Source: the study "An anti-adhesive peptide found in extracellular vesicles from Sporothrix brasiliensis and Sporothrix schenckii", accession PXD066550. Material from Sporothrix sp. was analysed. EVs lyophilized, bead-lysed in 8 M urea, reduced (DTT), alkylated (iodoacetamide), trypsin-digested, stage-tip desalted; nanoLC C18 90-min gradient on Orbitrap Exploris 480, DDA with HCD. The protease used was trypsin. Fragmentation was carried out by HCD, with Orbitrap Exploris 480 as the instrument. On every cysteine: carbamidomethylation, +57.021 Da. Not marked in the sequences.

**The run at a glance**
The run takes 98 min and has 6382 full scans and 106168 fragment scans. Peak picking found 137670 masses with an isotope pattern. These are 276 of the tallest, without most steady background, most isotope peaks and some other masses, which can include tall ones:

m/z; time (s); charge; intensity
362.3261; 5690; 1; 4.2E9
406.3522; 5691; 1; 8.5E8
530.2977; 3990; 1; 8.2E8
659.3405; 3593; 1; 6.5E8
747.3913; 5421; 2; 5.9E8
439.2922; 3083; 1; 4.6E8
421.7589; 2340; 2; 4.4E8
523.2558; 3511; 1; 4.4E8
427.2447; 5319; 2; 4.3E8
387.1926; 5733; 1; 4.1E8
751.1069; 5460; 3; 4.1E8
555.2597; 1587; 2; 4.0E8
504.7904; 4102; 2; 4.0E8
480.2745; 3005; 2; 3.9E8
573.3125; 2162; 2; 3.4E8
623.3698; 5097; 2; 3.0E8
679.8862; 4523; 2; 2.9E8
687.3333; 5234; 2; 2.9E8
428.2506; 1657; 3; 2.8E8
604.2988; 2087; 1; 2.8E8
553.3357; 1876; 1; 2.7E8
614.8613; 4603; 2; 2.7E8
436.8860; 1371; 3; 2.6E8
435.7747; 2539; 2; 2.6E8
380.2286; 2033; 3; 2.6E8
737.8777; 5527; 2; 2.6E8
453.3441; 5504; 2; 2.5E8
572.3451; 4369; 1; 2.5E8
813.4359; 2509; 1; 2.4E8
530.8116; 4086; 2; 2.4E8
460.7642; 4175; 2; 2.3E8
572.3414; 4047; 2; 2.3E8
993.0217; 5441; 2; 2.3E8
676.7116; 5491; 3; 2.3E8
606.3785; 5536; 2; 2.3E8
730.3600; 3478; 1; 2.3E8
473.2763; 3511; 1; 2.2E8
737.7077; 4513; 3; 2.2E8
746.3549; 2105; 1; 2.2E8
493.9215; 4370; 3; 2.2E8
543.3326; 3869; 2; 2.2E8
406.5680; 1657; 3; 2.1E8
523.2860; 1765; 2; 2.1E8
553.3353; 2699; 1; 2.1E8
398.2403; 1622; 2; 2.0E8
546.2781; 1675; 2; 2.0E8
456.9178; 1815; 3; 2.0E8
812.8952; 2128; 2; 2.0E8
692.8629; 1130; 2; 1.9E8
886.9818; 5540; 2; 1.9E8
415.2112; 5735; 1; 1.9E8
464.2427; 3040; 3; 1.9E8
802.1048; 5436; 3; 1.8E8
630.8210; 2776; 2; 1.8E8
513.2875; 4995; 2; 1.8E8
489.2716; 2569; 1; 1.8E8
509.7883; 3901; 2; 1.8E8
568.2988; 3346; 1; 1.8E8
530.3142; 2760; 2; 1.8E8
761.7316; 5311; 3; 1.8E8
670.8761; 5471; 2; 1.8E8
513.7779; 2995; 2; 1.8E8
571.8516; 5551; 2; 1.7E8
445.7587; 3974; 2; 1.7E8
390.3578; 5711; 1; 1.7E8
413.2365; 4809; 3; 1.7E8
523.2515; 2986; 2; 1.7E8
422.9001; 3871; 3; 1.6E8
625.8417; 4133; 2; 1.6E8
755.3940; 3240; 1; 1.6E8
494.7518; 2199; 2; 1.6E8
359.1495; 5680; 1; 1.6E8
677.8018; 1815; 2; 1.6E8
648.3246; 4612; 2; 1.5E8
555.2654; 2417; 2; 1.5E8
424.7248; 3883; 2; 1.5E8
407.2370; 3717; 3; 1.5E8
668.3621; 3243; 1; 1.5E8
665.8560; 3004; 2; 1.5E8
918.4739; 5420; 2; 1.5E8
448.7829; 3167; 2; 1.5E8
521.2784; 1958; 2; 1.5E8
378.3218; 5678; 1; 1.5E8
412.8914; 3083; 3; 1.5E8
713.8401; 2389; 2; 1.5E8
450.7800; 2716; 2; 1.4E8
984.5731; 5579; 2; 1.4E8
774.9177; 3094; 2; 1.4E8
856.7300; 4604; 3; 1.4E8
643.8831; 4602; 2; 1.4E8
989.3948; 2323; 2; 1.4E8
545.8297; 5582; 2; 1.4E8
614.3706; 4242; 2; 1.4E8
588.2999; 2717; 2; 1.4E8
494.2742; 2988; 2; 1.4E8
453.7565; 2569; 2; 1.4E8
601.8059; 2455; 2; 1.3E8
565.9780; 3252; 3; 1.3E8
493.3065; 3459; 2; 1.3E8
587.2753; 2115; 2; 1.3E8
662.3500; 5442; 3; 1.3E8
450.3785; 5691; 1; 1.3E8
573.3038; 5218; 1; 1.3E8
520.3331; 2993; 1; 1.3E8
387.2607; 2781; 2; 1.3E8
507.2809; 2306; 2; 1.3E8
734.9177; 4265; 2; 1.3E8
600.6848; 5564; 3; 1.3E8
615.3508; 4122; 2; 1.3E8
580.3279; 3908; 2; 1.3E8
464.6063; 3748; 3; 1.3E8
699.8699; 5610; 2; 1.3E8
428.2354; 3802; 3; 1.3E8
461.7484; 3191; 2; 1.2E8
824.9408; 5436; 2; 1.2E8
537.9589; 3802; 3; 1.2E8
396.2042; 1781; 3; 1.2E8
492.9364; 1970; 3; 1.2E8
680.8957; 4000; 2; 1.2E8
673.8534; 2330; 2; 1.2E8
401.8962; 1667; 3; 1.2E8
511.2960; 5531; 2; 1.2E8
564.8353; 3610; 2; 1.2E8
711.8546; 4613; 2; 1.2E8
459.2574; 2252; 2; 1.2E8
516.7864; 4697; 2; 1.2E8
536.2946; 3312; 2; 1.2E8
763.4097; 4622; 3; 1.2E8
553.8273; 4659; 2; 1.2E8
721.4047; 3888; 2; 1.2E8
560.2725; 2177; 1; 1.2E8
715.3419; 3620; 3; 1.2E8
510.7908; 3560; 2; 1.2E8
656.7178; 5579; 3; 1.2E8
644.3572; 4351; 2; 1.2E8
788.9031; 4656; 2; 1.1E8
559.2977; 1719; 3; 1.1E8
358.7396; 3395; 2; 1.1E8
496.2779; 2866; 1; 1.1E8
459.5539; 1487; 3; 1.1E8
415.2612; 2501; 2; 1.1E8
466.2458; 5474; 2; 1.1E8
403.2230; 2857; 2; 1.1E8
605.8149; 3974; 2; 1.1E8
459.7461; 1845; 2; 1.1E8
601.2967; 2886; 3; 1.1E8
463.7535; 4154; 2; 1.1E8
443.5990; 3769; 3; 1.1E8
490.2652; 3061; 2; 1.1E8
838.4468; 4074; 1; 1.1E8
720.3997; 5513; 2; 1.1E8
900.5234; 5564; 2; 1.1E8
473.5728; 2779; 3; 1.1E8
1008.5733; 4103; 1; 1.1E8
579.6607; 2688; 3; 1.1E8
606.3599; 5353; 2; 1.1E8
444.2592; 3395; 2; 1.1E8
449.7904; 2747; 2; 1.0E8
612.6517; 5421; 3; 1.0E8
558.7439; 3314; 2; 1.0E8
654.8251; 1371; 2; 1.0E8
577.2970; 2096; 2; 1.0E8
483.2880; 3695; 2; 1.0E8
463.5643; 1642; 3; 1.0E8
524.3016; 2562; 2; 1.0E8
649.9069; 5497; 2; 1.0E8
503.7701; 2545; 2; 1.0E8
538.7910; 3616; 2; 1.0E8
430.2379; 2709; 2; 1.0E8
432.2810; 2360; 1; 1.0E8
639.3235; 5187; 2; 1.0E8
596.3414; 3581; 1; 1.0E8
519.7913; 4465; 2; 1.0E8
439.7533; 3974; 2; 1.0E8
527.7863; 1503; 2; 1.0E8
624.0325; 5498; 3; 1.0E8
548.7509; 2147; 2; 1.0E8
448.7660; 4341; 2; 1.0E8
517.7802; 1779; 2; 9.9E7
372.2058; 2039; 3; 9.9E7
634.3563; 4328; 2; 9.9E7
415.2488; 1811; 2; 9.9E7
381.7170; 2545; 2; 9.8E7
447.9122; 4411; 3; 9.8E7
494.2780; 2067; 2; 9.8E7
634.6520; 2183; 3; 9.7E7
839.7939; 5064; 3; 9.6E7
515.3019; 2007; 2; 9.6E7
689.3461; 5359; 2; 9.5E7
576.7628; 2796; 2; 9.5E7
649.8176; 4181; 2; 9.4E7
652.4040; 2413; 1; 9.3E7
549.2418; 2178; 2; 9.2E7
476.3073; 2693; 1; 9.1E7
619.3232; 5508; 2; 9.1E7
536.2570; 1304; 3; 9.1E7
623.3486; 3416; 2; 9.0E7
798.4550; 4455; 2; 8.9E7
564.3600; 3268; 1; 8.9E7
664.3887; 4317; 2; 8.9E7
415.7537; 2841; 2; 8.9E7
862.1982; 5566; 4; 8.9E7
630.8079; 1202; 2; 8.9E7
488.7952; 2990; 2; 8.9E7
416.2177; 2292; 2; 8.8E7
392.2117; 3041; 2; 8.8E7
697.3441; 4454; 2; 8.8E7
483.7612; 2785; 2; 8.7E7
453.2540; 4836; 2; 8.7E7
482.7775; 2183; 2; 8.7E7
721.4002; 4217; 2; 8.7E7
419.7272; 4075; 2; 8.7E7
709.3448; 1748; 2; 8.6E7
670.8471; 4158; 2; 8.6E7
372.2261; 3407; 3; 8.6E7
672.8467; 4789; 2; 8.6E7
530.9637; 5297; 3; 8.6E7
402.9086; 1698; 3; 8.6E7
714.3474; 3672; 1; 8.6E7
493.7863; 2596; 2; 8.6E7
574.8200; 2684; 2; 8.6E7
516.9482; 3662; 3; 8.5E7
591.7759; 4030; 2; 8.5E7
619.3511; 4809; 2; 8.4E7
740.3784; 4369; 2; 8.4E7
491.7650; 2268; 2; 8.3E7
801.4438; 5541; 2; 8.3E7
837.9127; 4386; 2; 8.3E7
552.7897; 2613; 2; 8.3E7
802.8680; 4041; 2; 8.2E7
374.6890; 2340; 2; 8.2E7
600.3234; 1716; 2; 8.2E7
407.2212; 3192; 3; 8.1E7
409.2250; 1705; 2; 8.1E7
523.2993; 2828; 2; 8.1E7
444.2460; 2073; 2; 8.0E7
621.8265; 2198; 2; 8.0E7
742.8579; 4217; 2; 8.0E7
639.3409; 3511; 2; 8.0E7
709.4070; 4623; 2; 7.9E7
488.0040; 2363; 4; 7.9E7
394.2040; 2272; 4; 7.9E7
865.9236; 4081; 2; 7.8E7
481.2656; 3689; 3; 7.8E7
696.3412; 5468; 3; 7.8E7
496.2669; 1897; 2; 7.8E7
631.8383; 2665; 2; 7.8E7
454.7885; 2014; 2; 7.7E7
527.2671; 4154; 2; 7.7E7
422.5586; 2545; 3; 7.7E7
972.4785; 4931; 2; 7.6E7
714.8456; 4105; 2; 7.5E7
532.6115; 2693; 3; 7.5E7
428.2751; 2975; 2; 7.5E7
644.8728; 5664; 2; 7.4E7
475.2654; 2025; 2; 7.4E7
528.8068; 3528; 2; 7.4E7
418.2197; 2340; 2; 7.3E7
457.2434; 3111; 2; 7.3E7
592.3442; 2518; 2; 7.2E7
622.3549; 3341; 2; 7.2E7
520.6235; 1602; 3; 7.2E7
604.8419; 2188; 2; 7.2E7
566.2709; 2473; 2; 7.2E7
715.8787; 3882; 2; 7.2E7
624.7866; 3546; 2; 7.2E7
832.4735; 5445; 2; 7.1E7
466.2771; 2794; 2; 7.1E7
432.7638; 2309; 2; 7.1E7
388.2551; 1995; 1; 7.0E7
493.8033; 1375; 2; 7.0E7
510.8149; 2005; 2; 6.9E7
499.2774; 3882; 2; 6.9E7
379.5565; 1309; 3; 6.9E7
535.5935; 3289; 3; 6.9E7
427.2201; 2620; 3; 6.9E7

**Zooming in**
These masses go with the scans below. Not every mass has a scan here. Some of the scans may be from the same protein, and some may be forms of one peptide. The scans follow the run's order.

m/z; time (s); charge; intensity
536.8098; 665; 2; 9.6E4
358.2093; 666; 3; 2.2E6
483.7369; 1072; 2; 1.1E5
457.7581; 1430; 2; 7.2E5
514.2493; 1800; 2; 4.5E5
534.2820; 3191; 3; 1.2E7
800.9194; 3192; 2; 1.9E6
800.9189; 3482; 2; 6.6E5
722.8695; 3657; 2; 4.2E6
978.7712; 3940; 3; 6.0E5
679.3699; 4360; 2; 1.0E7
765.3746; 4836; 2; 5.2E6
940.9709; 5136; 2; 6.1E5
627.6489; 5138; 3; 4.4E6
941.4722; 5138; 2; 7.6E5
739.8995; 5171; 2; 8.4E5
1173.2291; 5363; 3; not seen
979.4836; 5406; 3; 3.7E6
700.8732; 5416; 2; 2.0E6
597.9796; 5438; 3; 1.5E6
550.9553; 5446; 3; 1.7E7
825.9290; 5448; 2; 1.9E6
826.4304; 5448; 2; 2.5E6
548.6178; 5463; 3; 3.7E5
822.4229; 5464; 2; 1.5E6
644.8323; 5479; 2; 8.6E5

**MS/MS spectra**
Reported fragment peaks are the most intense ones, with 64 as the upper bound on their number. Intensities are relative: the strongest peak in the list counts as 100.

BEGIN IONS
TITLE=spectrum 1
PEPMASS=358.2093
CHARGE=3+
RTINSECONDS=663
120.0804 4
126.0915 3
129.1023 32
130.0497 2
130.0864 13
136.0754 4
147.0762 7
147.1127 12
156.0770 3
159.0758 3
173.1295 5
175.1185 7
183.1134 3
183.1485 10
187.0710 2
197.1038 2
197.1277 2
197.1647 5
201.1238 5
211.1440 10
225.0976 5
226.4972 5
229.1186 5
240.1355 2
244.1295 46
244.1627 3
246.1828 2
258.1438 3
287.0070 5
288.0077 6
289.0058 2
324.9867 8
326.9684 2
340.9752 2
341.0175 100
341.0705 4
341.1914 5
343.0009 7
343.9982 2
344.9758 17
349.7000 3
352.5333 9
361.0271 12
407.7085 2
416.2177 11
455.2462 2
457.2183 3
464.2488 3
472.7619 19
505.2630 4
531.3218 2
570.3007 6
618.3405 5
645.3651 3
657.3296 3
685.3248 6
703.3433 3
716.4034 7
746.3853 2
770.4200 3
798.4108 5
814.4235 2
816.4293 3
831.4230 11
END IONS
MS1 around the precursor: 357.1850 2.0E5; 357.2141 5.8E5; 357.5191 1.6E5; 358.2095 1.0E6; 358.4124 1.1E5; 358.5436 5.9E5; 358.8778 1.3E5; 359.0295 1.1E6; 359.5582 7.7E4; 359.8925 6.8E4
Assigned peaks: 147.1127 is y1, 531.3218 is y4, 645.3651 is y5, 716.4034 is y6, 831.4230 is y7, 416.2177 is y7^2+, 472.7619 is y8^2+, 349.7000 is b6^2+, 129.1023 is y1-H2O, 130.0864 is y1-NH3, 258.1438 is y2-H2O, 407.7085 is y7-NH3^2+, 464.2488 is y8-NH3^2+, 341.1914 is b6-NH3^2+, 455.2462 is b8-NH3^2+, 352.5333 is parent-NH3^3+
Possible sequences:
1. KLDANRVEK | firm, 99%
From: Protein CASP (SEUCBS140593_001479, A0ABP0AYJ0, Sporothrix eucalyptigena)

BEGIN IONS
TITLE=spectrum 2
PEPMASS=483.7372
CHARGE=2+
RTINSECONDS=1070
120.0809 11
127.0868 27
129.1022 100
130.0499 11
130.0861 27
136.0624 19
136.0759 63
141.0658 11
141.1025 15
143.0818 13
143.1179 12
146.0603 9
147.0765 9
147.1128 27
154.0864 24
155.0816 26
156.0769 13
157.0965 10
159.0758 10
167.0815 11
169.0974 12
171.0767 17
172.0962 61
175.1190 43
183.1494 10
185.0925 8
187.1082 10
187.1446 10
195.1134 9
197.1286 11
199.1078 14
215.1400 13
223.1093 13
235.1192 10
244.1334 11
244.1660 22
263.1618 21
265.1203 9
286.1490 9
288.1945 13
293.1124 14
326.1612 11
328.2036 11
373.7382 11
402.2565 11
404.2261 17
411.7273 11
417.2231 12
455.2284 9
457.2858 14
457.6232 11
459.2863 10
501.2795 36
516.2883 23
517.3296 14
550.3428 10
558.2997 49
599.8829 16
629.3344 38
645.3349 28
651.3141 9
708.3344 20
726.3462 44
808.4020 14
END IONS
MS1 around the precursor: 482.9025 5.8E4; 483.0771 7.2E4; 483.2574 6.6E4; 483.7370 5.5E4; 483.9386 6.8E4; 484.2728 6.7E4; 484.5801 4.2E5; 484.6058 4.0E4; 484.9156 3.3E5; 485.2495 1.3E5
Assigned peaks: 175.1190 is y1, 417.2231 is y3, 516.2883 is y4, 645.3349 is y5, 808.4020 is y6, 159.0758 is b2, 286.1490 is y2-NH3, 141.0658 is b2-H2O, 136.0759 is imm Y
Possible sequences:
1. ASYEVNQR | firm, 98%
From: a variant or close relative of Protein CASP (SEUCBS140593_001479, A0ABP0AYJ0, Sporothrix eucalyptigena)

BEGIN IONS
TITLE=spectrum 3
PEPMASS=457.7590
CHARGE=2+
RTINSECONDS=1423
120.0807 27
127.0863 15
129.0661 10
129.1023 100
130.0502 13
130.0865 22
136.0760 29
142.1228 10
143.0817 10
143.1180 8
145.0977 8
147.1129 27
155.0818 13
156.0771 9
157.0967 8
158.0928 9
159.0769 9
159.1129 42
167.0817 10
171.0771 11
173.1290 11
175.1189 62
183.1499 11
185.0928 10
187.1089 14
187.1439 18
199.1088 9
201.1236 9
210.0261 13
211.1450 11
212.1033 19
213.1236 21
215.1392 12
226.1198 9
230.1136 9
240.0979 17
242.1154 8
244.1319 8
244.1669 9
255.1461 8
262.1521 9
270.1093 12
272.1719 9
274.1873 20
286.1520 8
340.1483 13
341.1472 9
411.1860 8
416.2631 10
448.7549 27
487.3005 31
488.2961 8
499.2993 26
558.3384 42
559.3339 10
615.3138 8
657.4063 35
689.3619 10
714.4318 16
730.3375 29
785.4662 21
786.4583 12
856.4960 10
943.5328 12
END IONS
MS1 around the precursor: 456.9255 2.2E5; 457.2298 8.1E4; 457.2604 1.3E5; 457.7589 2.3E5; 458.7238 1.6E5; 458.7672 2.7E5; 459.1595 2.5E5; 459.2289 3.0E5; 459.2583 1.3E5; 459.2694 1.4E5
Assigned peaks: 175.1189 is y1, 416.2631 is y3, 487.3005 is y4, 558.3384 is y5, 657.4063 is y6, 158.0928 is y1-NH3, 286.1520 is y2-NH3, 240.0979 is b2-H2O, 340.1483 is b3-NH3, 411.1860 is b4-NH3, 230.1136 is a2, 448.7549 is parent-H2O^2+
Possible sequences:
1. QEVAALQR | firm, 98%
From: Protein CASP (SEUCBS140593_001479, A0ABP0AYJ0, Sporothrix eucalyptigena)

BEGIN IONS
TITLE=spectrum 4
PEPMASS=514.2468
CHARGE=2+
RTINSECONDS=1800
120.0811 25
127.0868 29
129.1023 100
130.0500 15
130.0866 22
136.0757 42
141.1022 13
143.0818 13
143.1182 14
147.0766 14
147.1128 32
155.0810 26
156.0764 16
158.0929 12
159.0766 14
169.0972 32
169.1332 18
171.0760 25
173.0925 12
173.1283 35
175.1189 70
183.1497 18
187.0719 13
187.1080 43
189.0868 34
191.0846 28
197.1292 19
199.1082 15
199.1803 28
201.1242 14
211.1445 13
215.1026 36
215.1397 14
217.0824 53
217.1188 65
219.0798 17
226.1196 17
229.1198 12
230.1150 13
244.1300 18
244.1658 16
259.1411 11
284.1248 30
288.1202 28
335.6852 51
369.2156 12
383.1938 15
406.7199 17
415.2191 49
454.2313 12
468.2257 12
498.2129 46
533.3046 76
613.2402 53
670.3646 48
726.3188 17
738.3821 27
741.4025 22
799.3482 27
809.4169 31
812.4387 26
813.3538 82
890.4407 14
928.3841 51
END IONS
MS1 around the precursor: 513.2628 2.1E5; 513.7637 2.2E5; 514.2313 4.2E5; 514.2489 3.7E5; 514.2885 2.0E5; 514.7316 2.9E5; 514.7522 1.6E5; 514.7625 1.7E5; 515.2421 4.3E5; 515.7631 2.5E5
Assigned peaks: 175.1189 is y1, 738.3821 is y6, 809.4169 is y7, 219.0798 is b2, 158.0929 is y1-NH3, 259.1411 is y2-NH3, 155.0810 is b2-CH4SO, 226.1196 is b3-CH4SO, 191.0846 is a2, 136.0757 is imm Y
Possible sequences:
1. M[Oxidation]AAGYELTR | good, 90%
From: LETM1 domain-containing protein ylh47 (YLH47, A0ABP0AKK2, Sporothrix eucalyptigena)
Probably co-isolated: VDSIDYCR, charge 2, m/z 514.23; its peaks: 215.1026 is b2, 415.2191 is b4, 498.2129 is y3, 613.2402 is y4, 726.3188 is y5, 813.3538 is y6, 928.3841 is y7

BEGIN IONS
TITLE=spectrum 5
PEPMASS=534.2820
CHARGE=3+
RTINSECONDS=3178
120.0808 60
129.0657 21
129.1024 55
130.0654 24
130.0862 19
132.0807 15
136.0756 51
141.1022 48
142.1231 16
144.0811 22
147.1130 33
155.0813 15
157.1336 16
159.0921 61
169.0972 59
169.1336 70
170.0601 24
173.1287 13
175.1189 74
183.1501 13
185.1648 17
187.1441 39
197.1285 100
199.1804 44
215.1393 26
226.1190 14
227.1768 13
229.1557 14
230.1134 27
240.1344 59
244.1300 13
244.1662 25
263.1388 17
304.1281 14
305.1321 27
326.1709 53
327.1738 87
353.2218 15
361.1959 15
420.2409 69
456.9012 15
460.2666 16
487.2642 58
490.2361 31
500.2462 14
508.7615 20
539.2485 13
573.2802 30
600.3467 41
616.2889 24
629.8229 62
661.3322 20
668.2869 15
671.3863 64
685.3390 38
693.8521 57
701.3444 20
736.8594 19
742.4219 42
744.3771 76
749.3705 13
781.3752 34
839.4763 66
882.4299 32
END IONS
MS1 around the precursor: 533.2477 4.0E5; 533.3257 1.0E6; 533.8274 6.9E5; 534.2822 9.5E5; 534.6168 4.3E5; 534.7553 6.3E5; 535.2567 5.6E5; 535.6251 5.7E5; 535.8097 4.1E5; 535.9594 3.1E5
Assigned peaks: 175.1189 is y1, 460.2666 is y3, 508.7615 is y8^2+, 573.2802 is y9^2+, 629.8229 is y10^2+, 693.8521 is y11^2+, 744.3771 is y12^2+, 215.1393 is b2, 500.2462 is y8-NH3^2+, 685.3390 is y11-NH3^2+, 197.1285 is b2-H2O, 326.1709 is b3-NH3, 187.1441 is a2
Possible sequences:
1. ITQLEQELADERR | firm, 99%
From: Protein CASP (SEUCBS140593_001479, A0ABP0AYJ0, Sporothrix eucalyptigena)

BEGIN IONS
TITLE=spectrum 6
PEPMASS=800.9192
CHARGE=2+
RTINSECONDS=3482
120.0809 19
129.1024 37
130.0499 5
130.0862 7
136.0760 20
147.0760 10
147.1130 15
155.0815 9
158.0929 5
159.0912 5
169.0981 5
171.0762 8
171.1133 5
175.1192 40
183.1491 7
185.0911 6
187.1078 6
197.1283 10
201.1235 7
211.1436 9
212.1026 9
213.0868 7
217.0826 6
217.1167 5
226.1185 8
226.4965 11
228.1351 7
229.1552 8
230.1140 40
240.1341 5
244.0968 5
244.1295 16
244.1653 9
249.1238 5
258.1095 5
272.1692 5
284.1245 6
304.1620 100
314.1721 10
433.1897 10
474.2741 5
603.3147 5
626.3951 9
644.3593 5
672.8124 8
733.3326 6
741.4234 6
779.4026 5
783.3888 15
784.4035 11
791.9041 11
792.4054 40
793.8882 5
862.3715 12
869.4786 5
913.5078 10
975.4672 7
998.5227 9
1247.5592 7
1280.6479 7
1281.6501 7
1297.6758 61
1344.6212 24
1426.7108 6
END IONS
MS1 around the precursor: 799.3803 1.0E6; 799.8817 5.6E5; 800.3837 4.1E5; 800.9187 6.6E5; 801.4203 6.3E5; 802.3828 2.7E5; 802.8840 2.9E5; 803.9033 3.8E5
Assigned peaks: 175.1192 is y1, 304.1620 is y2, 603.3147 is y5, 741.4234 is b6, 869.4786 is b7, 998.5227 is b8, 1297.6758 is b11, 1426.7108 is b12, 158.0929 is y1-NH3, 1280.6479 is b11-NH3, 791.9041 is parent-H2O^2+, 792.4054 is parent-NH3^2+, 314.1721 is int. ELA, 1281.6501 is b11-NH3 isotope
Possible sequences:
1. RITQLEQELADER | good, 90%
From: Protein CASP (SEUCBS140593_001479, A0ABP0AYJ0, Sporothrix eucalyptigena)

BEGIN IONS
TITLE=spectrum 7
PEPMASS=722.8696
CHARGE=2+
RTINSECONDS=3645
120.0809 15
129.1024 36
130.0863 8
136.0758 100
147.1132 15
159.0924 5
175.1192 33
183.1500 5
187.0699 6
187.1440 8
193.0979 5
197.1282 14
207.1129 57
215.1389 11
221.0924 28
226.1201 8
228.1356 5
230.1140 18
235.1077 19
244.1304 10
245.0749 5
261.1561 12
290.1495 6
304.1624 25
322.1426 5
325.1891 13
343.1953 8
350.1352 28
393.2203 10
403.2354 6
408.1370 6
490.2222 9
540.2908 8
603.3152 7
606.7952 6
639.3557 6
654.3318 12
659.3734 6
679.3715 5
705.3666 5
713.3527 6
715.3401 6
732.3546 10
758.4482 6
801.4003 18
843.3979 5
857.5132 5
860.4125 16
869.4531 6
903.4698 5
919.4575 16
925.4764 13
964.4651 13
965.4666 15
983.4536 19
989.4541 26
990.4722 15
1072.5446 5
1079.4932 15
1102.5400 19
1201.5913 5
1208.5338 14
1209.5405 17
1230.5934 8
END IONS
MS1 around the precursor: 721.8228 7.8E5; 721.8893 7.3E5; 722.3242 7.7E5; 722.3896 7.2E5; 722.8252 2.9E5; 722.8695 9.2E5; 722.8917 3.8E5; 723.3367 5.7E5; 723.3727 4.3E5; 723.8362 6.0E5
Relative to scan 6, this peptide measures about 156.10 Da lighter. The peaks in common include that scan's y1, y2 and y5.
Assigned peaks: 175.1192 is y1, 304.1624 is y2, 490.2222 is y4, 603.3152 is y5, 732.3546 is y6, 860.4125 is y7, 989.4541 is y8, 1102.5400 is y9, 1230.5934 is y10, 215.1389 is b2, 343.1953 is b3, 606.7952 is y10-H2O^2+, 197.1282 is b2-H2O, 325.1891 is b3-H2O, 187.1440 is a2
Possible sequences:
1. ITQLEQELADER | firm, 99%
From: Protein CASP (SEUCBS140593_001479, A0ABP0AYJ0, Sporothrix eucalyptigena)

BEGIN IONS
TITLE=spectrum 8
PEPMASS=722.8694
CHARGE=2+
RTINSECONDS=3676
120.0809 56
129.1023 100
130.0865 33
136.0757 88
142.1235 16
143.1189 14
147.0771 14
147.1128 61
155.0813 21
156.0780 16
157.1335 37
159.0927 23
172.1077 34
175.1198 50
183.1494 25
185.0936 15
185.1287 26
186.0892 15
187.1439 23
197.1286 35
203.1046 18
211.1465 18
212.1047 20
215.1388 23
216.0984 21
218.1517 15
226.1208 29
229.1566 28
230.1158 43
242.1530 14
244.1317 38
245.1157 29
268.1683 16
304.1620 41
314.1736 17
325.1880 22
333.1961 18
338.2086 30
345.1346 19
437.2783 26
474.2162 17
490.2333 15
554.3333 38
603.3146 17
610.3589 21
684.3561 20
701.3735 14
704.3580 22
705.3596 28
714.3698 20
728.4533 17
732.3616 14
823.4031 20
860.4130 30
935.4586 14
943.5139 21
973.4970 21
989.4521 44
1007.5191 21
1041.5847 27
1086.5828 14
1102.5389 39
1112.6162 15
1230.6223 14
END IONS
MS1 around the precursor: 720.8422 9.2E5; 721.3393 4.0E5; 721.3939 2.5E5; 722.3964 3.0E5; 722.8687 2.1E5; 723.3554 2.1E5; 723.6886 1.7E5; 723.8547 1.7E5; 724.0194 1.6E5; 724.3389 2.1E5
The same precursor as scan 7. The peaks in common include that scan's y1, y2, y4, y5, y6, y7, y8 and y9.
Assigned peaks: 175.1198 is y1, 304.1620 is y2, 490.2333 is y4, 603.3146 is y5, 732.3616 is y6, 860.4130 is y7, 989.4521 is y8, 1102.5389 is y9, 215.1388 is b2, 197.1286 is b2-H2O, 325.1880 is b3-H2O, 187.1439 is a2, 314.1736 is int. ELA
Possible sequences:
1. ITQLEQELADER | firm, 99%
From: Protein CASP (SEUCBS140593_001479, A0ABP0AYJ0, Sporothrix eucalyptigena)

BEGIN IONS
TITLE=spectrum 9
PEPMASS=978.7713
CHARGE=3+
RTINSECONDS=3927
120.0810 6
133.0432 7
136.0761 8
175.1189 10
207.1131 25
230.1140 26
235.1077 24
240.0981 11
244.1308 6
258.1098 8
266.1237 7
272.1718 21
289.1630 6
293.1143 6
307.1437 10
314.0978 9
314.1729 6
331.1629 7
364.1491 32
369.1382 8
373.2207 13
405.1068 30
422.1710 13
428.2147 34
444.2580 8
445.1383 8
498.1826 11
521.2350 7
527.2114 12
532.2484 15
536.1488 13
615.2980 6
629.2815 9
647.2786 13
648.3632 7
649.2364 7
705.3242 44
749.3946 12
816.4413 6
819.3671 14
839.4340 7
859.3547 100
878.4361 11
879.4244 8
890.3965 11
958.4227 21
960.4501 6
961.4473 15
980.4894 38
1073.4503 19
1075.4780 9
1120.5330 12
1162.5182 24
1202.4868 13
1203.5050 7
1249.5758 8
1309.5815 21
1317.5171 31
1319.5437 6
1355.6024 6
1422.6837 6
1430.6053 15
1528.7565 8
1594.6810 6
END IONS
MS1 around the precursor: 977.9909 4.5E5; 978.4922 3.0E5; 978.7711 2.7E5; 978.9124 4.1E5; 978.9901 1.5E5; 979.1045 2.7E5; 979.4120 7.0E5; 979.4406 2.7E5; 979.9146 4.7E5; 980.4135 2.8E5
Assigned peaks: 175.1189 is y1, 272.1718 is y2, 373.2207 is y3, 444.2580 is y4, 749.3946 is y7, 878.4361 is y8, 1120.5330 is y10, 1249.5758 is y11, 258.1098 is b2, 629.2815 is b5, 240.0981 is b2-H2O, 369.1382 is b3-H2O, 498.1826 is b4-H2O, 230.1140 is a2, 120.0810 is imm F
Possible sequences:
1. EQEELIEDEAEQNQENQETGFATPR | good, 90%
From: LETM1 domain-containing protein ylh47 (YLH47, A0ABP0AKK2, Sporothrix eucalyptigena)
Probably co-isolated: SFEYLDEDVPDDNENR, charge 2, m/z 978.91; its peaks: 235.1077 is b2, 289.1630 is y2, 364.1491 is b3, 527.2114 is b4, 532.2484 is y4, 647.2786 is y5, 859.3547 is y7, 958.4227 is y8, 1073.4503 is y9, 1202.4868 is y10, 1317.5171 is y11, 1430.6053 is y12

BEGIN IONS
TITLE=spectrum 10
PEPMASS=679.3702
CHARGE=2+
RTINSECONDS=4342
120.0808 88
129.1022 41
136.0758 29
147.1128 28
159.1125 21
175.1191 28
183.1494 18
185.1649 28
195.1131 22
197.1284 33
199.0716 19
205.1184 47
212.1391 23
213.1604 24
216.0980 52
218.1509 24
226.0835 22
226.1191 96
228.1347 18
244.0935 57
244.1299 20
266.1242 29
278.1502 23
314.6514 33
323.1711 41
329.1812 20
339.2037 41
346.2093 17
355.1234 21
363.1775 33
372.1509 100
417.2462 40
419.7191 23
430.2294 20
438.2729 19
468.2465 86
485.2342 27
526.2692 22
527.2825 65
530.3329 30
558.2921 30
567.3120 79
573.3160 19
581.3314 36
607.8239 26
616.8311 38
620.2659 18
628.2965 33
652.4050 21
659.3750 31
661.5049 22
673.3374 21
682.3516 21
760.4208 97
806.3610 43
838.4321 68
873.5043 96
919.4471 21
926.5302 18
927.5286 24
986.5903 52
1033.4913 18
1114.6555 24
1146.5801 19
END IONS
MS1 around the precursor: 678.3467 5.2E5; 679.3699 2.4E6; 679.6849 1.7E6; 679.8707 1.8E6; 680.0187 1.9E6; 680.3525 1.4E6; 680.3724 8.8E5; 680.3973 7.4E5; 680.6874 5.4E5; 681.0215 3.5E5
Assigned peaks: 147.1128 is y1, 218.1509 is y2, 346.2093 is y3, 417.2462 is y4, 530.3329 is y5, 659.3750 is y6, 760.4208 is y7, 873.5043 is y8, 986.5903 is y9, 1114.6555 is y10, 244.0935 is b2, 372.1509 is b3, 485.2342 is b4, 129.1022 is y1-H2O, 329.1812 is y3-NH3, 226.0835 is b2-H2O, 355.1234 is b3-NH3, 682.3516 is b6-NH3, 216.0980 is a2
Possible sequences:
1. NEQLLTELAQAK | firm, 99%
From: Protein CASP (SEUCBS140593_001479, A0ABP0AYJ0, Sporothrix eucalyptigena)

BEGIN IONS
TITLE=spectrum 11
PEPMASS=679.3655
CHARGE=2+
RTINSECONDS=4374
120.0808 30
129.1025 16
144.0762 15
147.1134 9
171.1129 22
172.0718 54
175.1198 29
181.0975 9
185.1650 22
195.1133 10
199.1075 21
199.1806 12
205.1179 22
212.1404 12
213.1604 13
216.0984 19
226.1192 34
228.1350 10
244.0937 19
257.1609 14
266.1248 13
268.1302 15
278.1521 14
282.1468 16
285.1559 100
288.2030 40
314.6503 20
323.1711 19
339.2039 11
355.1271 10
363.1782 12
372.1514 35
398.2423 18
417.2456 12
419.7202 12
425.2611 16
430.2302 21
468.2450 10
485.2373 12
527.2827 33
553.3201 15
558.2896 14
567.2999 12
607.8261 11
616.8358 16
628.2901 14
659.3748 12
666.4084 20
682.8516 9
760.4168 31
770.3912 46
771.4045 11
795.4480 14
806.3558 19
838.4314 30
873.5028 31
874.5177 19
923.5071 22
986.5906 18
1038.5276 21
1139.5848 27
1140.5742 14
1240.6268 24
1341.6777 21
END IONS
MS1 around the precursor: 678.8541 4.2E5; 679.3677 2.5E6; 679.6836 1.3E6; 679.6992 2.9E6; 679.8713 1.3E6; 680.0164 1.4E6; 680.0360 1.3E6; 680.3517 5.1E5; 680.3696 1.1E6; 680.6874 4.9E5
Same precursor as scan 10. The peaks in common include scan 10's b3, b4, y1, y4, y6, y7, y8 and y9.
Assigned peaks: 147.1134 is y1, 417.2456 is y4, 659.3748 is y6, 760.4168 is y7, 873.5028 is y8, 986.5906 is y9, 244.0937 is b2, 372.1514 is b3, 485.2373 is b4, 1140.5742 is b10, 129.1025 is y1-H2O, 355.1271 is b3-NH3, 216.0984 is a2
Possible sequences:
1. NEQLLTELAQAK | good, 90%
From: Protein CASP (SEUCBS140593_001479, A0ABP0AYJ0, Sporothrix eucalyptigena)
Probably co-isolated: NGLLVPTTTTDQELQHLR, charge 3, m/z 679.37; its peaks: 172.0718 is b2, 175.1198 is y1, 285.1559 is b3, 288.2030 is y2, 398.2423 is b4, 425.2611 is y3, 553.3201 is y4, 666.4084 is y5, 795.4480 is y6, 923.5071 is y7, 1038.5276 is y8, 1139.5848 is y9, 1240.6268 is y10, 1341.6777 is y11

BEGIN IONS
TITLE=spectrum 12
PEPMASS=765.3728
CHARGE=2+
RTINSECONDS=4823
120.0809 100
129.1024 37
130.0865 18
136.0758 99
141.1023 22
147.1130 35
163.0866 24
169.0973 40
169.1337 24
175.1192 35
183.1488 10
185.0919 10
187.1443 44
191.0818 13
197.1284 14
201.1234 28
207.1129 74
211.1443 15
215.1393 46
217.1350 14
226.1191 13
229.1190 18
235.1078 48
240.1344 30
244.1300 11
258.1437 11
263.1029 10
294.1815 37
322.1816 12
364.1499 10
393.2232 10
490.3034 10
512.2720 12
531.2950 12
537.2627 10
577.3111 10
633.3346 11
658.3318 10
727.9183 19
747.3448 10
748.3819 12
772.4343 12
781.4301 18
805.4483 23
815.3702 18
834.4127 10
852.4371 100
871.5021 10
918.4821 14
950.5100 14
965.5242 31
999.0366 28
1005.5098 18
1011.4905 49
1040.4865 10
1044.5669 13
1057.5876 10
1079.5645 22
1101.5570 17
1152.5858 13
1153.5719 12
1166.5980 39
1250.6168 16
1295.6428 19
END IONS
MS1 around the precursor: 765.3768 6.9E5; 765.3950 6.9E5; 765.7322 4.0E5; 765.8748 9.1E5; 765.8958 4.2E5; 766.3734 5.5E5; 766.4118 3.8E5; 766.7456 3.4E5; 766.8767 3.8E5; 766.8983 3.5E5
Assigned peaks: 175.1192 is y1, 393.2232 is y3, 852.4371 is y7, 965.5242 is y8, 1079.5645 is y9, 1166.5980 is y10, 1295.6428 is y11, 235.1078 is b2, 364.1499 is b3, 748.3819 is y6-NH3, 207.1129 is a2, 185.0919 is int. SP, 201.1234 is int. LS, 120.0809 is imm F, 136.0758 is imm Y
Possible sequences:
1. AYESNLSPFQAFR | firm, 99%
From: Protein CASP (SEUCBS140593_001479, A0ABP0AYJ0, Sporothrix eucalyptigena)

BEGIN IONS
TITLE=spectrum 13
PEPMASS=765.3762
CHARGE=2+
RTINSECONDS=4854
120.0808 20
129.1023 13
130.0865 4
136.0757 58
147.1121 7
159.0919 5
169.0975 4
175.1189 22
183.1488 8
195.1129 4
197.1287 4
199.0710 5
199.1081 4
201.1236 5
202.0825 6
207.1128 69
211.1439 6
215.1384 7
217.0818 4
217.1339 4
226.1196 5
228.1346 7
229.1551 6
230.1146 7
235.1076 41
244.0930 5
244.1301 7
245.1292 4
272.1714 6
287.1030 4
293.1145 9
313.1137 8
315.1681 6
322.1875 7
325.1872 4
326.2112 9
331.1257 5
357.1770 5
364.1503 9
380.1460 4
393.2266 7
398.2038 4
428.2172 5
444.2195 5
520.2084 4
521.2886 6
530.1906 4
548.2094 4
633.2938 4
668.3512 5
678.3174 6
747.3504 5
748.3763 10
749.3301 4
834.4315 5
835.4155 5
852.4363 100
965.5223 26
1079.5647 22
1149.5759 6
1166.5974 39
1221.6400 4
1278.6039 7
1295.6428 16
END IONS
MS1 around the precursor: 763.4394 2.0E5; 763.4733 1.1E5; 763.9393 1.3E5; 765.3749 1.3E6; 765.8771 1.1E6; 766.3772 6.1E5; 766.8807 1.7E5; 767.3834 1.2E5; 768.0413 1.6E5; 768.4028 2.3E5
The same precursor as scan 12. Shared peaks include that scan's b3, y1, y3, y7, y8, y9, y10 and y11.
Assigned peaks: 175.1189 is y1, 322.1875 is y2, 393.2266 is y3, 521.2886 is y4, 668.3512 is y5, 852.4363 is y7, 965.5223 is y8, 1079.5647 is y9, 1166.5974 is y10, 1295.6428 is y11, 235.1076 is b2, 364.1503 is b3, 678.3174 is b6, 748.3763 is y6-NH3, 834.4315 is y7-H2O, 835.4155 is y7-NH3, 1149.5759 is y10-NH3, 1278.6039 is y11-NH3, 207.1128 is a2, 199.0710 is int. ES-H2O, 201.1236 is int. LS, 202.0825 is int. SN, 217.0818 is int. ES, 217.1339 is int. PF-CO, 228.1346 is int. NL, 245.1292 is int. PF, 293.1145 is int. YE, 313.1137 is int. ESN-H2O, 315.1681 is int. SNL, 331.1257 is int. ESN, 380.1460 is int. YES, 120.0808 is imm F, 136.0757 is imm Y
Possible sequences:
1. AYESNLSPFQAFR | firm, 99%
From: Protein CASP (SEUCBS140593_001479, A0ABP0AYJ0, Sporothrix eucalyptigena)

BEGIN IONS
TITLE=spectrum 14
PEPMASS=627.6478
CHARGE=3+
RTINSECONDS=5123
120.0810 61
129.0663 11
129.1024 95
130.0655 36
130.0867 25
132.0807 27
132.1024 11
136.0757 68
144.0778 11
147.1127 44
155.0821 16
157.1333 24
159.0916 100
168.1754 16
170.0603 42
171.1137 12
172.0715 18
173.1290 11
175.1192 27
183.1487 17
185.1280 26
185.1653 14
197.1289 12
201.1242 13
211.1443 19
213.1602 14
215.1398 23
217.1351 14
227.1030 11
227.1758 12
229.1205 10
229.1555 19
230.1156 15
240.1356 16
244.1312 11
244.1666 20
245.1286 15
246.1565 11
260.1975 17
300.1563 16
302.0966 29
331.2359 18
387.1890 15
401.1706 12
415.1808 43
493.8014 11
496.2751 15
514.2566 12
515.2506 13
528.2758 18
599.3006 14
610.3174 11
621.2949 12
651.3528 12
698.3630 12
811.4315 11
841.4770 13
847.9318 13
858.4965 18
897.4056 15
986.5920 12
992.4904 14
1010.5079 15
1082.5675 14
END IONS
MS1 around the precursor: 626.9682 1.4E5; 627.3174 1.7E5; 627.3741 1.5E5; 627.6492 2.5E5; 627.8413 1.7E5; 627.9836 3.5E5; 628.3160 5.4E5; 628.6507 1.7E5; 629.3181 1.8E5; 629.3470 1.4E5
Assigned peaks: 147.1127 is y1, 260.1975 is y2, 858.4965 is y7, 986.5920 is y8, 493.8014 is y8^2+, 847.9318 is y14^2+, 129.1024 is y1-H2O, 130.0867 is y1-NH3, 841.4770 is y7-NH3, 136.0757 is imm Y, 159.0916 is imm W
Possible sequences:
1. WSDYEDVKQELEVLK | good, 90%
From: Protein CASP (SEUCBS140593_001479, A0ABP0AYJ0, Sporothrix eucalyptigena)

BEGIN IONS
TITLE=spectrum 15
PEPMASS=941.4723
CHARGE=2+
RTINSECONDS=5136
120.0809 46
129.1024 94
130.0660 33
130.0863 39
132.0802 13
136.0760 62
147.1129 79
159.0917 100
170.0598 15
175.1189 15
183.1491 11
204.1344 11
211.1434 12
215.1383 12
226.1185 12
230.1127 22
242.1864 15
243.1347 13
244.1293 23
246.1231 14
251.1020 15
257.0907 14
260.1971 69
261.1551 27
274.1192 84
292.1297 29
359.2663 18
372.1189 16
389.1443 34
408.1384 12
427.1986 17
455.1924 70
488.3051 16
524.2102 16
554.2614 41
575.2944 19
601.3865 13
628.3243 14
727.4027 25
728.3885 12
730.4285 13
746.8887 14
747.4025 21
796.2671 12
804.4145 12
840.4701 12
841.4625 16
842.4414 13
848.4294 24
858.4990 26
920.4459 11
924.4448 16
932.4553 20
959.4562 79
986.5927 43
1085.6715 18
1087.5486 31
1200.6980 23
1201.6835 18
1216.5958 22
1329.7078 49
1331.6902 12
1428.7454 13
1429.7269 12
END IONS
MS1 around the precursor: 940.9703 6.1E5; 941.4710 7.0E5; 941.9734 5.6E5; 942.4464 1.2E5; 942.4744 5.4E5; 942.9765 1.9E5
Assigned peaks: 147.1129 is y1, 260.1971 is y2, 359.2663 is y3, 488.3051 is y4, 601.3865 is y5, 730.4285 is y6, 858.4990 is y7, 986.5927 is y8, 1085.6715 is y9, 1200.6980 is y10, 1329.7078 is y11, 746.8887 is y12^2+, 804.4145 is y13^2+, 274.1192 is b2, 389.1443 is b3, 796.2671 is b6, 129.1024 is y1-H2O, 130.0863 is y1-NH3, 242.1864 is y2-H2O, 840.4701 is y7-H2O, 841.4625 is y7-NH3, 246.1231 is a2, 932.4553 is parent-NH3^2+, 215.1383 is int. EL-CO, 243.1347 is int. EL, 408.1384 is int. DYE, 136.0760 is imm Y, 159.0917 is imm W
Possible sequences:
1. WSDYEDVKQELEVLK via the M+1 peak | firm, 99%
From: Protein CASP (SEUCBS140593_001479, A0ABP0AYJ0, Sporothrix eucalyptigena)

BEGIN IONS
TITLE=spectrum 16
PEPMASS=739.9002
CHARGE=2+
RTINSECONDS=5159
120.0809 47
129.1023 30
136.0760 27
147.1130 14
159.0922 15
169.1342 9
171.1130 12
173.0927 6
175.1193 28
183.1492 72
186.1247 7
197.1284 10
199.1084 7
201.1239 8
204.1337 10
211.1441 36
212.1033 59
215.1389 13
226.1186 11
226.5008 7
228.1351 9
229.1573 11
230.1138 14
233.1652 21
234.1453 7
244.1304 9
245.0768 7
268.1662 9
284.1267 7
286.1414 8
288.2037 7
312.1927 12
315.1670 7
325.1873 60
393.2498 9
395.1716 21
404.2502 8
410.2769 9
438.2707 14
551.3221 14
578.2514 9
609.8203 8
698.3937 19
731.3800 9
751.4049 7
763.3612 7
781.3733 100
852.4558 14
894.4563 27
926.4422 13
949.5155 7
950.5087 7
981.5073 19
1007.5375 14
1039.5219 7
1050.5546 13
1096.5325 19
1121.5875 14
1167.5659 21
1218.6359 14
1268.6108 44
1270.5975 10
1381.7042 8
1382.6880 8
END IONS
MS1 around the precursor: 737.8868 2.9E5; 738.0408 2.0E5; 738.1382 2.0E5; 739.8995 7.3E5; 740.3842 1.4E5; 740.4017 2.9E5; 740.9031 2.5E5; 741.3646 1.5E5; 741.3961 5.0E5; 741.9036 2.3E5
Assigned peaks: 147.1130 is y1, 204.1337 is y2, 781.3733 is y7, 894.4563 is y8, 1007.5375 is y9, 1121.5875 is y10, 1218.6359 is y11, 609.8203 is y11^2+, 129.1023 is y1-H2O, 186.1247 is y2-H2O, 315.1670 is y3-H2O, 763.3612 is y7-H2O, 233.1652 is a2, 731.3800 is parent-NH3^2+, 286.1414 is int. PST, 325.1873 is int. PNL, 438.2707 is int. PNLL, 120.0809 is imm F, 136.0760 is imm Y
Possible sequences:
1. LFPNLLPSTYEGK | firm, 99%
From: LETM1 domain-containing protein ylh47 (YLH47, A0ABP0AKK2, Sporothrix eucalyptigena)

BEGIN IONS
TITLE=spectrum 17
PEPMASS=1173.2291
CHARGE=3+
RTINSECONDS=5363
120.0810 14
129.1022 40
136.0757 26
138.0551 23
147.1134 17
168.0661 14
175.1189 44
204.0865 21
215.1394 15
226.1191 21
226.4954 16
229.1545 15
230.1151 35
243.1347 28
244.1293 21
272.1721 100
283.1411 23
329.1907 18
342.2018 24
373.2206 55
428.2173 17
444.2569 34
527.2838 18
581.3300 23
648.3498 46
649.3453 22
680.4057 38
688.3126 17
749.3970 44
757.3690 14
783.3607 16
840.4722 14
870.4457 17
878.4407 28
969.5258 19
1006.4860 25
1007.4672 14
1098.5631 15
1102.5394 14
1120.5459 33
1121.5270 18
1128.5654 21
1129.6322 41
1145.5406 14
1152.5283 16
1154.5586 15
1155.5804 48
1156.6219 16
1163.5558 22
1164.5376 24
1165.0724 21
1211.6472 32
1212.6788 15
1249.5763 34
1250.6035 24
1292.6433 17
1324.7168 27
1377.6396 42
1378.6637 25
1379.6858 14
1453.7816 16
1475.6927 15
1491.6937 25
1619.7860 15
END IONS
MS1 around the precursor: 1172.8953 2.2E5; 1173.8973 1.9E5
Assigned peaks: 175.1189 is y1, 272.1721 is y2, 373.2206 is y3, 444.2569 is y4, 648.3498 is y6, 749.3970 is y7, 878.4407 is y8, 1006.4860 is y9, 1120.5459 is y10, 1249.5763 is y11, 1377.6396 is y12, 1491.6937 is y13, 243.1347 is b2, 342.2018 is b3, 840.4722 is b7, 969.5258 is b8, 1098.5631 is b9, 1211.6472 is b10, 1324.7168 is b11, 1453.7816 is b12, 1102.5394 is y10-H2O, 215.1394 is a2, 120.0810 is imm F
Possible sequences:
1. LEVLKEQEELIEDEAEQNQENQETGFATPR via the M+1 peak | firm, 98%
From: LETM1 domain-containing protein ylh47 (YLH47, A0ABP0AKK2, Sporothrix eucalyptigena)

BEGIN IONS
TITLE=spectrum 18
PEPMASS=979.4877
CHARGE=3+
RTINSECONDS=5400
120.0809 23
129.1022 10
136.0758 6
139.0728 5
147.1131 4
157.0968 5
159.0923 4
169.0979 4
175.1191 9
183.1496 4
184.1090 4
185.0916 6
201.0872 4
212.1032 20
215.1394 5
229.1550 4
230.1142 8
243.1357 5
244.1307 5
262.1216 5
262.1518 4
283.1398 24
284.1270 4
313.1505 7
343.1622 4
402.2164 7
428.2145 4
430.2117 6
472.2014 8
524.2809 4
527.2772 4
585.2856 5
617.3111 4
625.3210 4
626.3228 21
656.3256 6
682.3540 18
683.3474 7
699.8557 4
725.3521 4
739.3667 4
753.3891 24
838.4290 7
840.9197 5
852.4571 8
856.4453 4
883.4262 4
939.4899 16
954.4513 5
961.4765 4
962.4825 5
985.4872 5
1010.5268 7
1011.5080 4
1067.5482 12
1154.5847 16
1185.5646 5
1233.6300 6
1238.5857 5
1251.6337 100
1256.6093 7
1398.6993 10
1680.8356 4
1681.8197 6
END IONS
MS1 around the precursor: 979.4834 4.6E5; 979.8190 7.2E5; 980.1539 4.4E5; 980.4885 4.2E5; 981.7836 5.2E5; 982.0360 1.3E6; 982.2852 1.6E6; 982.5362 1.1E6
Assigned peaks: 175.1191 is y1, 262.1518 is y2, 524.2809 is y4, 682.3540 is y6, 753.3891 is y7, 852.4571 is y8, 939.4899 is y9, 1010.5268 is y10, 1067.5482 is y11, 1154.5847 is y12, 1251.6337 is y13, 626.3228 is y13^2+, 1398.6993 is y14, 699.8557 is y14^2+, 1680.8356 is y17, 840.9197 is y17^2+, 243.1357 is b2, 472.2014 is b4, 585.2856 is b5, 656.3256 is b6, 856.4453 is b8, 985.4872 is b9, 1185.5646 is b11, 1256.6093 is b12, 1233.6300 is y13-H2O, 617.3111 is y13-H2O^2+, 739.3667 is b7-H2O, 838.4290 is b8-H2O, 1238.5857 is b12-H2O, 215.1394 is a2, 157.0968 is int. PS-CO, 169.0979 is int. AP, 184.1090 is int. PN-CO, 185.0916 is int. PS, 201.0872 is int. EA, 212.1032 is int. PN, 230.1142 is int. AGT, 283.1398 is int. APN, 313.1505 is int. PSGA, 343.1622 is int. NDL, 430.2117 is int. PNAF, 120.0809 is imm F, 136.0758 is imm Y
Possible sequences:
1. LENDLATVEAEAPNAFPSGASVAGTYVSR | good, 90%
From: Protein CASP (SEUCBS140593_001479, A0ABP0AYJ0, Sporothrix eucalyptigena)

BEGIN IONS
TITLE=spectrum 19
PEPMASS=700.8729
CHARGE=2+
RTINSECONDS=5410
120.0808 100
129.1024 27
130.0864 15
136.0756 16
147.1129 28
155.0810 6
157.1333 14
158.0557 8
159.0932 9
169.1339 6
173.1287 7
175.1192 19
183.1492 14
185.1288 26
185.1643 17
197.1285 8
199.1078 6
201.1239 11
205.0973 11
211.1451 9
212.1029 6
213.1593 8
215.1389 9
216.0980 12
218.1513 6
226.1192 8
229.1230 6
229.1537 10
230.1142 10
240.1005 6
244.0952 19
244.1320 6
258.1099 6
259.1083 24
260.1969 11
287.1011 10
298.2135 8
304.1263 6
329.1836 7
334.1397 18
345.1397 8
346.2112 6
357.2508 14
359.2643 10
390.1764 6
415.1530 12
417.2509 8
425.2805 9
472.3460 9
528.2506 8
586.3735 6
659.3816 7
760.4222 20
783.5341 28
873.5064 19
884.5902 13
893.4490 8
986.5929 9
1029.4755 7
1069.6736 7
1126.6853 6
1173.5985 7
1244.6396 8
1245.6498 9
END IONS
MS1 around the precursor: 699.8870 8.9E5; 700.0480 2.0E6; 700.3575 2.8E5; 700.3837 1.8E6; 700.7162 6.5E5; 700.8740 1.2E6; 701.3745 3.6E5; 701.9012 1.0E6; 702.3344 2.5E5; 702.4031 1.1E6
Relative to scan 10, this peptide measures about 43.01 Da heavier. The peaks in common include that scan's y1, y2, y3, y4, y6, y7, y8 and y9. Moved by the same mass: scan 10's b2 to 287.1011, b3 to 415.1530, b4 to 528.2506.
Assigned peaks: 147.1129 is y1, 218.1513 is y2, 346.2112 is y3, 417.2509 is y4, 659.3816 is y6, 760.4222 is y7, 873.5064 is y8, 986.5929 is y9, 158.0557 is b1, 287.1011 is b2, 415.1530 is b3, 528.2506 is b4, 129.1024 is y1-H2O, 130.0864 is y1-NH3, 201.1239 is y2-NH3, 329.1836 is y3-NH3, 259.1083 is a2
Possible sequences:
1. [Carbamyl]-NEQLLTELAQAK | good, 90%
From: Protein CASP (SEUCBS140593_001479, A0ABP0AYJ0, Sporothrix eucalyptigena)

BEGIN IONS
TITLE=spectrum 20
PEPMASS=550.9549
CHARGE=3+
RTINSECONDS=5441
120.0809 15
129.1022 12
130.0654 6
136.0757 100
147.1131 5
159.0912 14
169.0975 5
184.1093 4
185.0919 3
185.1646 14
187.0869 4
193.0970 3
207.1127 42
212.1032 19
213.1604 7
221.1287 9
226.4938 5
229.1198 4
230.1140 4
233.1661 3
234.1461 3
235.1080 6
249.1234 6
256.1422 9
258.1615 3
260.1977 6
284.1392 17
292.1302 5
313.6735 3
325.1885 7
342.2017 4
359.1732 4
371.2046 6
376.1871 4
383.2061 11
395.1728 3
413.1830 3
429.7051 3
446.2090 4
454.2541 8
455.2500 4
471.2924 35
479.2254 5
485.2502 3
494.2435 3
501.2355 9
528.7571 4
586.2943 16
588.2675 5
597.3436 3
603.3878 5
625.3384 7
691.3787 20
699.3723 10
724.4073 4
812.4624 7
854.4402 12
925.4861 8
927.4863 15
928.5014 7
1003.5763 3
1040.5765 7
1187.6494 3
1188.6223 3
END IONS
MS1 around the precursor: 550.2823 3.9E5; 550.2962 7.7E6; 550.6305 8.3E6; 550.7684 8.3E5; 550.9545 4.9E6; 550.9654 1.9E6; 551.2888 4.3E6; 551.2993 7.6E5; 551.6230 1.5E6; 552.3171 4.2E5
Assigned peaks: 147.1131 is y1, 234.1461 is y2, 371.2046 is y3, 485.2502 is y4, 586.2943 is y5, 699.3723 is y6, 812.4624 is y7, 927.4863 is y8, 1040.5765 is y9, 1187.6494 is y10, 235.1080 is b2, 129.1022 is y1-H2O, 455.2500 is y8-H2O^2+, 446.2090 is b4-H2O, 207.1127 is a2, 212.1032 is int. QT-H2O, 221.1287 is int. TF-CO, 229.1198 is int. ID, 230.1140 is int. QT, 249.1234 is int. TF, 292.1302 is int. YQ, 342.2017 is int. IDL, 376.1871 is int. FID, 120.0809 is imm F, 136.0757 is imm Y
Possible sequences:
1. AYQTFIDLLTNHSK | firm, 99%
From: Protein CASP (SEUCBS140593_001479, A0ABP0AYJ0, Sporothrix eucalyptigena)

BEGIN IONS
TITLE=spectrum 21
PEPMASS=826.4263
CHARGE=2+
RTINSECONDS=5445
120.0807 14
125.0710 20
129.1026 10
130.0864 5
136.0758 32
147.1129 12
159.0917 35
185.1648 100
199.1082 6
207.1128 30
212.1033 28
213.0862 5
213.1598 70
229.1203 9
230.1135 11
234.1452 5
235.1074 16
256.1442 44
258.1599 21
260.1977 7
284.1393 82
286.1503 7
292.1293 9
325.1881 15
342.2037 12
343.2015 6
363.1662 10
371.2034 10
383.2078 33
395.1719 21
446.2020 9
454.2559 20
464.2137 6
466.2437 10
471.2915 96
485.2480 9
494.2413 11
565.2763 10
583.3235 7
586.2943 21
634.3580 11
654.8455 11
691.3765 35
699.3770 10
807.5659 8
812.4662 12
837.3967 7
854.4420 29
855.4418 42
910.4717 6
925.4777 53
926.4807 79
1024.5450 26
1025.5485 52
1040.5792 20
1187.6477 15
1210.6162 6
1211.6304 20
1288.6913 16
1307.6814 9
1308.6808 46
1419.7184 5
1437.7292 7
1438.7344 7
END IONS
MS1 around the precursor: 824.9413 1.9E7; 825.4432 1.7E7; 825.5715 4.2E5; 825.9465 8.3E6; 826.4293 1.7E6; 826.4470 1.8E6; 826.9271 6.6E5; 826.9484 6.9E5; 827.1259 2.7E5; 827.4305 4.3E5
Assigned peaks: 147.1129 is y1, 234.1452 is y2, 371.2034 is y3, 485.2480 is y4, 586.2943 is y5, 699.3770 is y6, 812.4662 is y7, 1040.5792 is y9, 1187.6477 is y10, 1288.6913 is y11, 235.1074 is b2, 363.1662 is b3, 464.2137 is b4, 129.1026 is y1-H2O, 130.0864 is y1-NH3, 910.4717 is y8-NH3, 446.2020 is b4-H2O, 207.1128 is a2, 120.0807 is imm F, 136.0758 is imm Y
Possible sequences:
1. AYQTFIDLLTNHSK via the M+1 peak | good, 90%
From: Protein CASP (SEUCBS140593_001479, A0ABP0AYJ0, Sporothrix eucalyptigena)

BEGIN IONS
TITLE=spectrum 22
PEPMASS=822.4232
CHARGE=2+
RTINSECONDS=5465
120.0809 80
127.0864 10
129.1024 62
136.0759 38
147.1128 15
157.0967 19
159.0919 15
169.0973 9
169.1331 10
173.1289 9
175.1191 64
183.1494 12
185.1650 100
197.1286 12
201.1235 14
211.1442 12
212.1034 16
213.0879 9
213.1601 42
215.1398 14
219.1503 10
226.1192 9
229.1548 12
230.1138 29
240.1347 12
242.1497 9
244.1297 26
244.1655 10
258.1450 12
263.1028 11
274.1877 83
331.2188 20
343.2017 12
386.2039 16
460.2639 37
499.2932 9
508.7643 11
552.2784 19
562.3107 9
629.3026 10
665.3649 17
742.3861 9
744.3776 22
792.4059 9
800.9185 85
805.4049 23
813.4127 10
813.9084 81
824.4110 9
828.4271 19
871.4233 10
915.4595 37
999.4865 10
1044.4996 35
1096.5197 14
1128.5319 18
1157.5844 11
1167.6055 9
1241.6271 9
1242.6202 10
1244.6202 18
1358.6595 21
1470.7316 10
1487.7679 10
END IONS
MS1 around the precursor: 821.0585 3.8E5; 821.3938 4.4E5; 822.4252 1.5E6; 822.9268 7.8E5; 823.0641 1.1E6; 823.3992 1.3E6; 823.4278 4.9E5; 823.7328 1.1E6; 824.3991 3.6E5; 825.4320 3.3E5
Compared with scan 5, the neutral mass is about 43.01 Da heavier. Shared peaks include scan 5's y1, y3, y8^2+ and y12^2+. Shifted by that mass: scan 5's b2 to 258.1450.
Assigned peaks: 175.1191 is y1, 331.2188 is y2, 460.2639 is y3, 508.7643 is y8^2+, 1487.7679 is y12, 744.3776 is y12^2+, 157.0967 is b1, 258.1450 is b2, 386.2039 is b3, 499.2932 is b4, 629.3026 is y5-NH3, 742.3861 is y6-NH3, 871.4233 is y7-NH3, 999.4865 is y8-NH3, 1128.5319 is y9-NH3, 1241.6271 is y10-NH3, 1470.7316 is y12-NH3, 240.1347 is b2-H2O, 129.1024 is a1, 813.4127 is parent-H2O^2+, 813.9084 is parent-NH3^2+, 1242.6202 is y10-NH3 isotope
Possible sequences:
1. [Carbamyl]-ITQLEQELADERR | good, 90%
From: Protein CASP (SEUCBS140593_001479, A0ABP0AYJ0, Sporothrix eucalyptigena)

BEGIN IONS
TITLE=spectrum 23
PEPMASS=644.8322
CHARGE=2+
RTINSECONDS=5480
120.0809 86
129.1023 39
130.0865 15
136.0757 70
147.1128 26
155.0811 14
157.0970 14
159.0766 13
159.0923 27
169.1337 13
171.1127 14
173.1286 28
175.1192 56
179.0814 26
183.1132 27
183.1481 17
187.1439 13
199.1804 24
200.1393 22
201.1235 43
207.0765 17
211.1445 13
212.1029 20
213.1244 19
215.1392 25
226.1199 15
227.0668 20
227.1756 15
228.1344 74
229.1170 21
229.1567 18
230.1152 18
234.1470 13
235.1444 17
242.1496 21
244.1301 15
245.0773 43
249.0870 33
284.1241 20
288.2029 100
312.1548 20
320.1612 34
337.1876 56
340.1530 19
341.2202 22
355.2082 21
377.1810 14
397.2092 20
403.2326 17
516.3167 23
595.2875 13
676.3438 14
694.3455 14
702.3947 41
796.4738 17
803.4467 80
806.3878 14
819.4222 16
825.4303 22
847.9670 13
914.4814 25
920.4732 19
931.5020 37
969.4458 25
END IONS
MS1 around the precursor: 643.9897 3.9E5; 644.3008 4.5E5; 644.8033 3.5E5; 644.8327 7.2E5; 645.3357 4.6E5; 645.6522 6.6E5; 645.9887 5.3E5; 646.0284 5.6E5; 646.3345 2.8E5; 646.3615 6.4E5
Assigned peaks: 175.1192 is y1, 288.2029 is y2, 403.2326 is y3, 516.3167 is y4, 702.3947 is y5, 803.4467 is y6, 931.5020 is y7, 245.0773 is b2, 914.4814 is y7-NH3, 227.0668 is b2-H2O, 340.1530 is b3-H2O, 159.0923 is imm W
Possible sequences:
1. EDLQTWLDLR | firm, 99%
From: LETM1 domain-containing protein ylh47 (YLH47, A0ABP0AKK2, Sporothrix eucalyptigena)

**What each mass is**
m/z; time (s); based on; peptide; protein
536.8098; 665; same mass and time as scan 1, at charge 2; KLDANRVEK; Protein CASP (A0ABP0AYJ0)
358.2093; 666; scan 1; KLDANRVEK; Protein CASP (A0ABP0AYJ0)
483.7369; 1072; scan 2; ASYEVNQR; a variant or close relative of Protein CASP (A0ABP0AYJ0)
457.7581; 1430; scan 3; QEVAALQR; Protein CASP (A0ABP0AYJ0)
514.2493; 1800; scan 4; M[Oxidation]AAGYELTR; YLH47
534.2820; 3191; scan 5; ITQLEQELADERR; Protein CASP (A0ABP0AYJ0)
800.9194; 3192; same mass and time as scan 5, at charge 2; ITQLEQELADERR; Protein CASP (A0ABP0AYJ0)
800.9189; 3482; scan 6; RITQLEQELADER; Protein CASP (A0ABP0AYJ0)
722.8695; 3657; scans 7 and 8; ITQLEQELADER; Protein CASP (A0ABP0AYJ0)
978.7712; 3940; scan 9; EQEELIEDEAEQNQENQETGFATPR; YLH47
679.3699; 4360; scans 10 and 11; NEQLLTELAQAK; Protein CASP (A0ABP0AYJ0)
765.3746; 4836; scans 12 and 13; AYESNLSPFQAFR; Protein CASP (A0ABP0AYJ0)
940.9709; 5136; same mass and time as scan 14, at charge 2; WSDYEDVKQELEVLK; Protein CASP (A0ABP0AYJ0)
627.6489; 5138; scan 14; WSDYEDVKQELEVLK; Protein CASP (A0ABP0AYJ0)
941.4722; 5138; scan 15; WSDYEDVKQELEVLK via the M+1 peak; Protein CASP (A0ABP0AYJ0)
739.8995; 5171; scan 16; LFPNLLPSTYEGK; YLH47
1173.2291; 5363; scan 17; LEVLKEQEELIEDEAEQNQENQETGFATPR via the M+1 peak; YLH47
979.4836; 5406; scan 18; LENDLATVEAEAPNAFPSGASVAGTYVSR; Protein CASP (A0ABP0AYJ0)
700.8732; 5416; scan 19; [Carbamyl]-NEQLLTELAQAK; Protein CASP (A0ABP0AYJ0)
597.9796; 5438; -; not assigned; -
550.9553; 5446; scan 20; AYQTFIDLLTNHSK; Protein CASP (A0ABP0AYJ0)
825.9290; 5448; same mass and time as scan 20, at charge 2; AYQTFIDLLTNHSK; Protein CASP (A0ABP0AYJ0)
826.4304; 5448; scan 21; AYQTFIDLLTNHSK via the M+1 peak; Protein CASP (A0ABP0AYJ0)
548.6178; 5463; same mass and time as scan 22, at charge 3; [Carbamyl]-ITQLEQELADERR; Protein CASP (A0ABP0AYJ0)
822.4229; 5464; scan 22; [Carbamyl]-ITQLEQELADERR; Protein CASP (A0ABP0AYJ0)
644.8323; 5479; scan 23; EDLQTWLDLR; YLH47

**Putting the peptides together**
- Scans 1, 2, 3, 5, 6, 7, 8, 10, 11, 12, 13, 14, 15, 18, 19, 20, 21 and 22: 11 peptides of Protein CASP (SEUCBS140593_001479, A0ABP0AYJ0, Sporothrix eucalyptigena) or of its close relatives.
- Scans 4, 9, 16, 17 and 23: 5 peptides of LETM1 domain-containing protein ylh47 (YLH47, A0ABP0AKK2, Sporothrix eucalyptigena). These scans cover residues 206-214, 252-264, 416-425 and 500-529 of its 590 residues.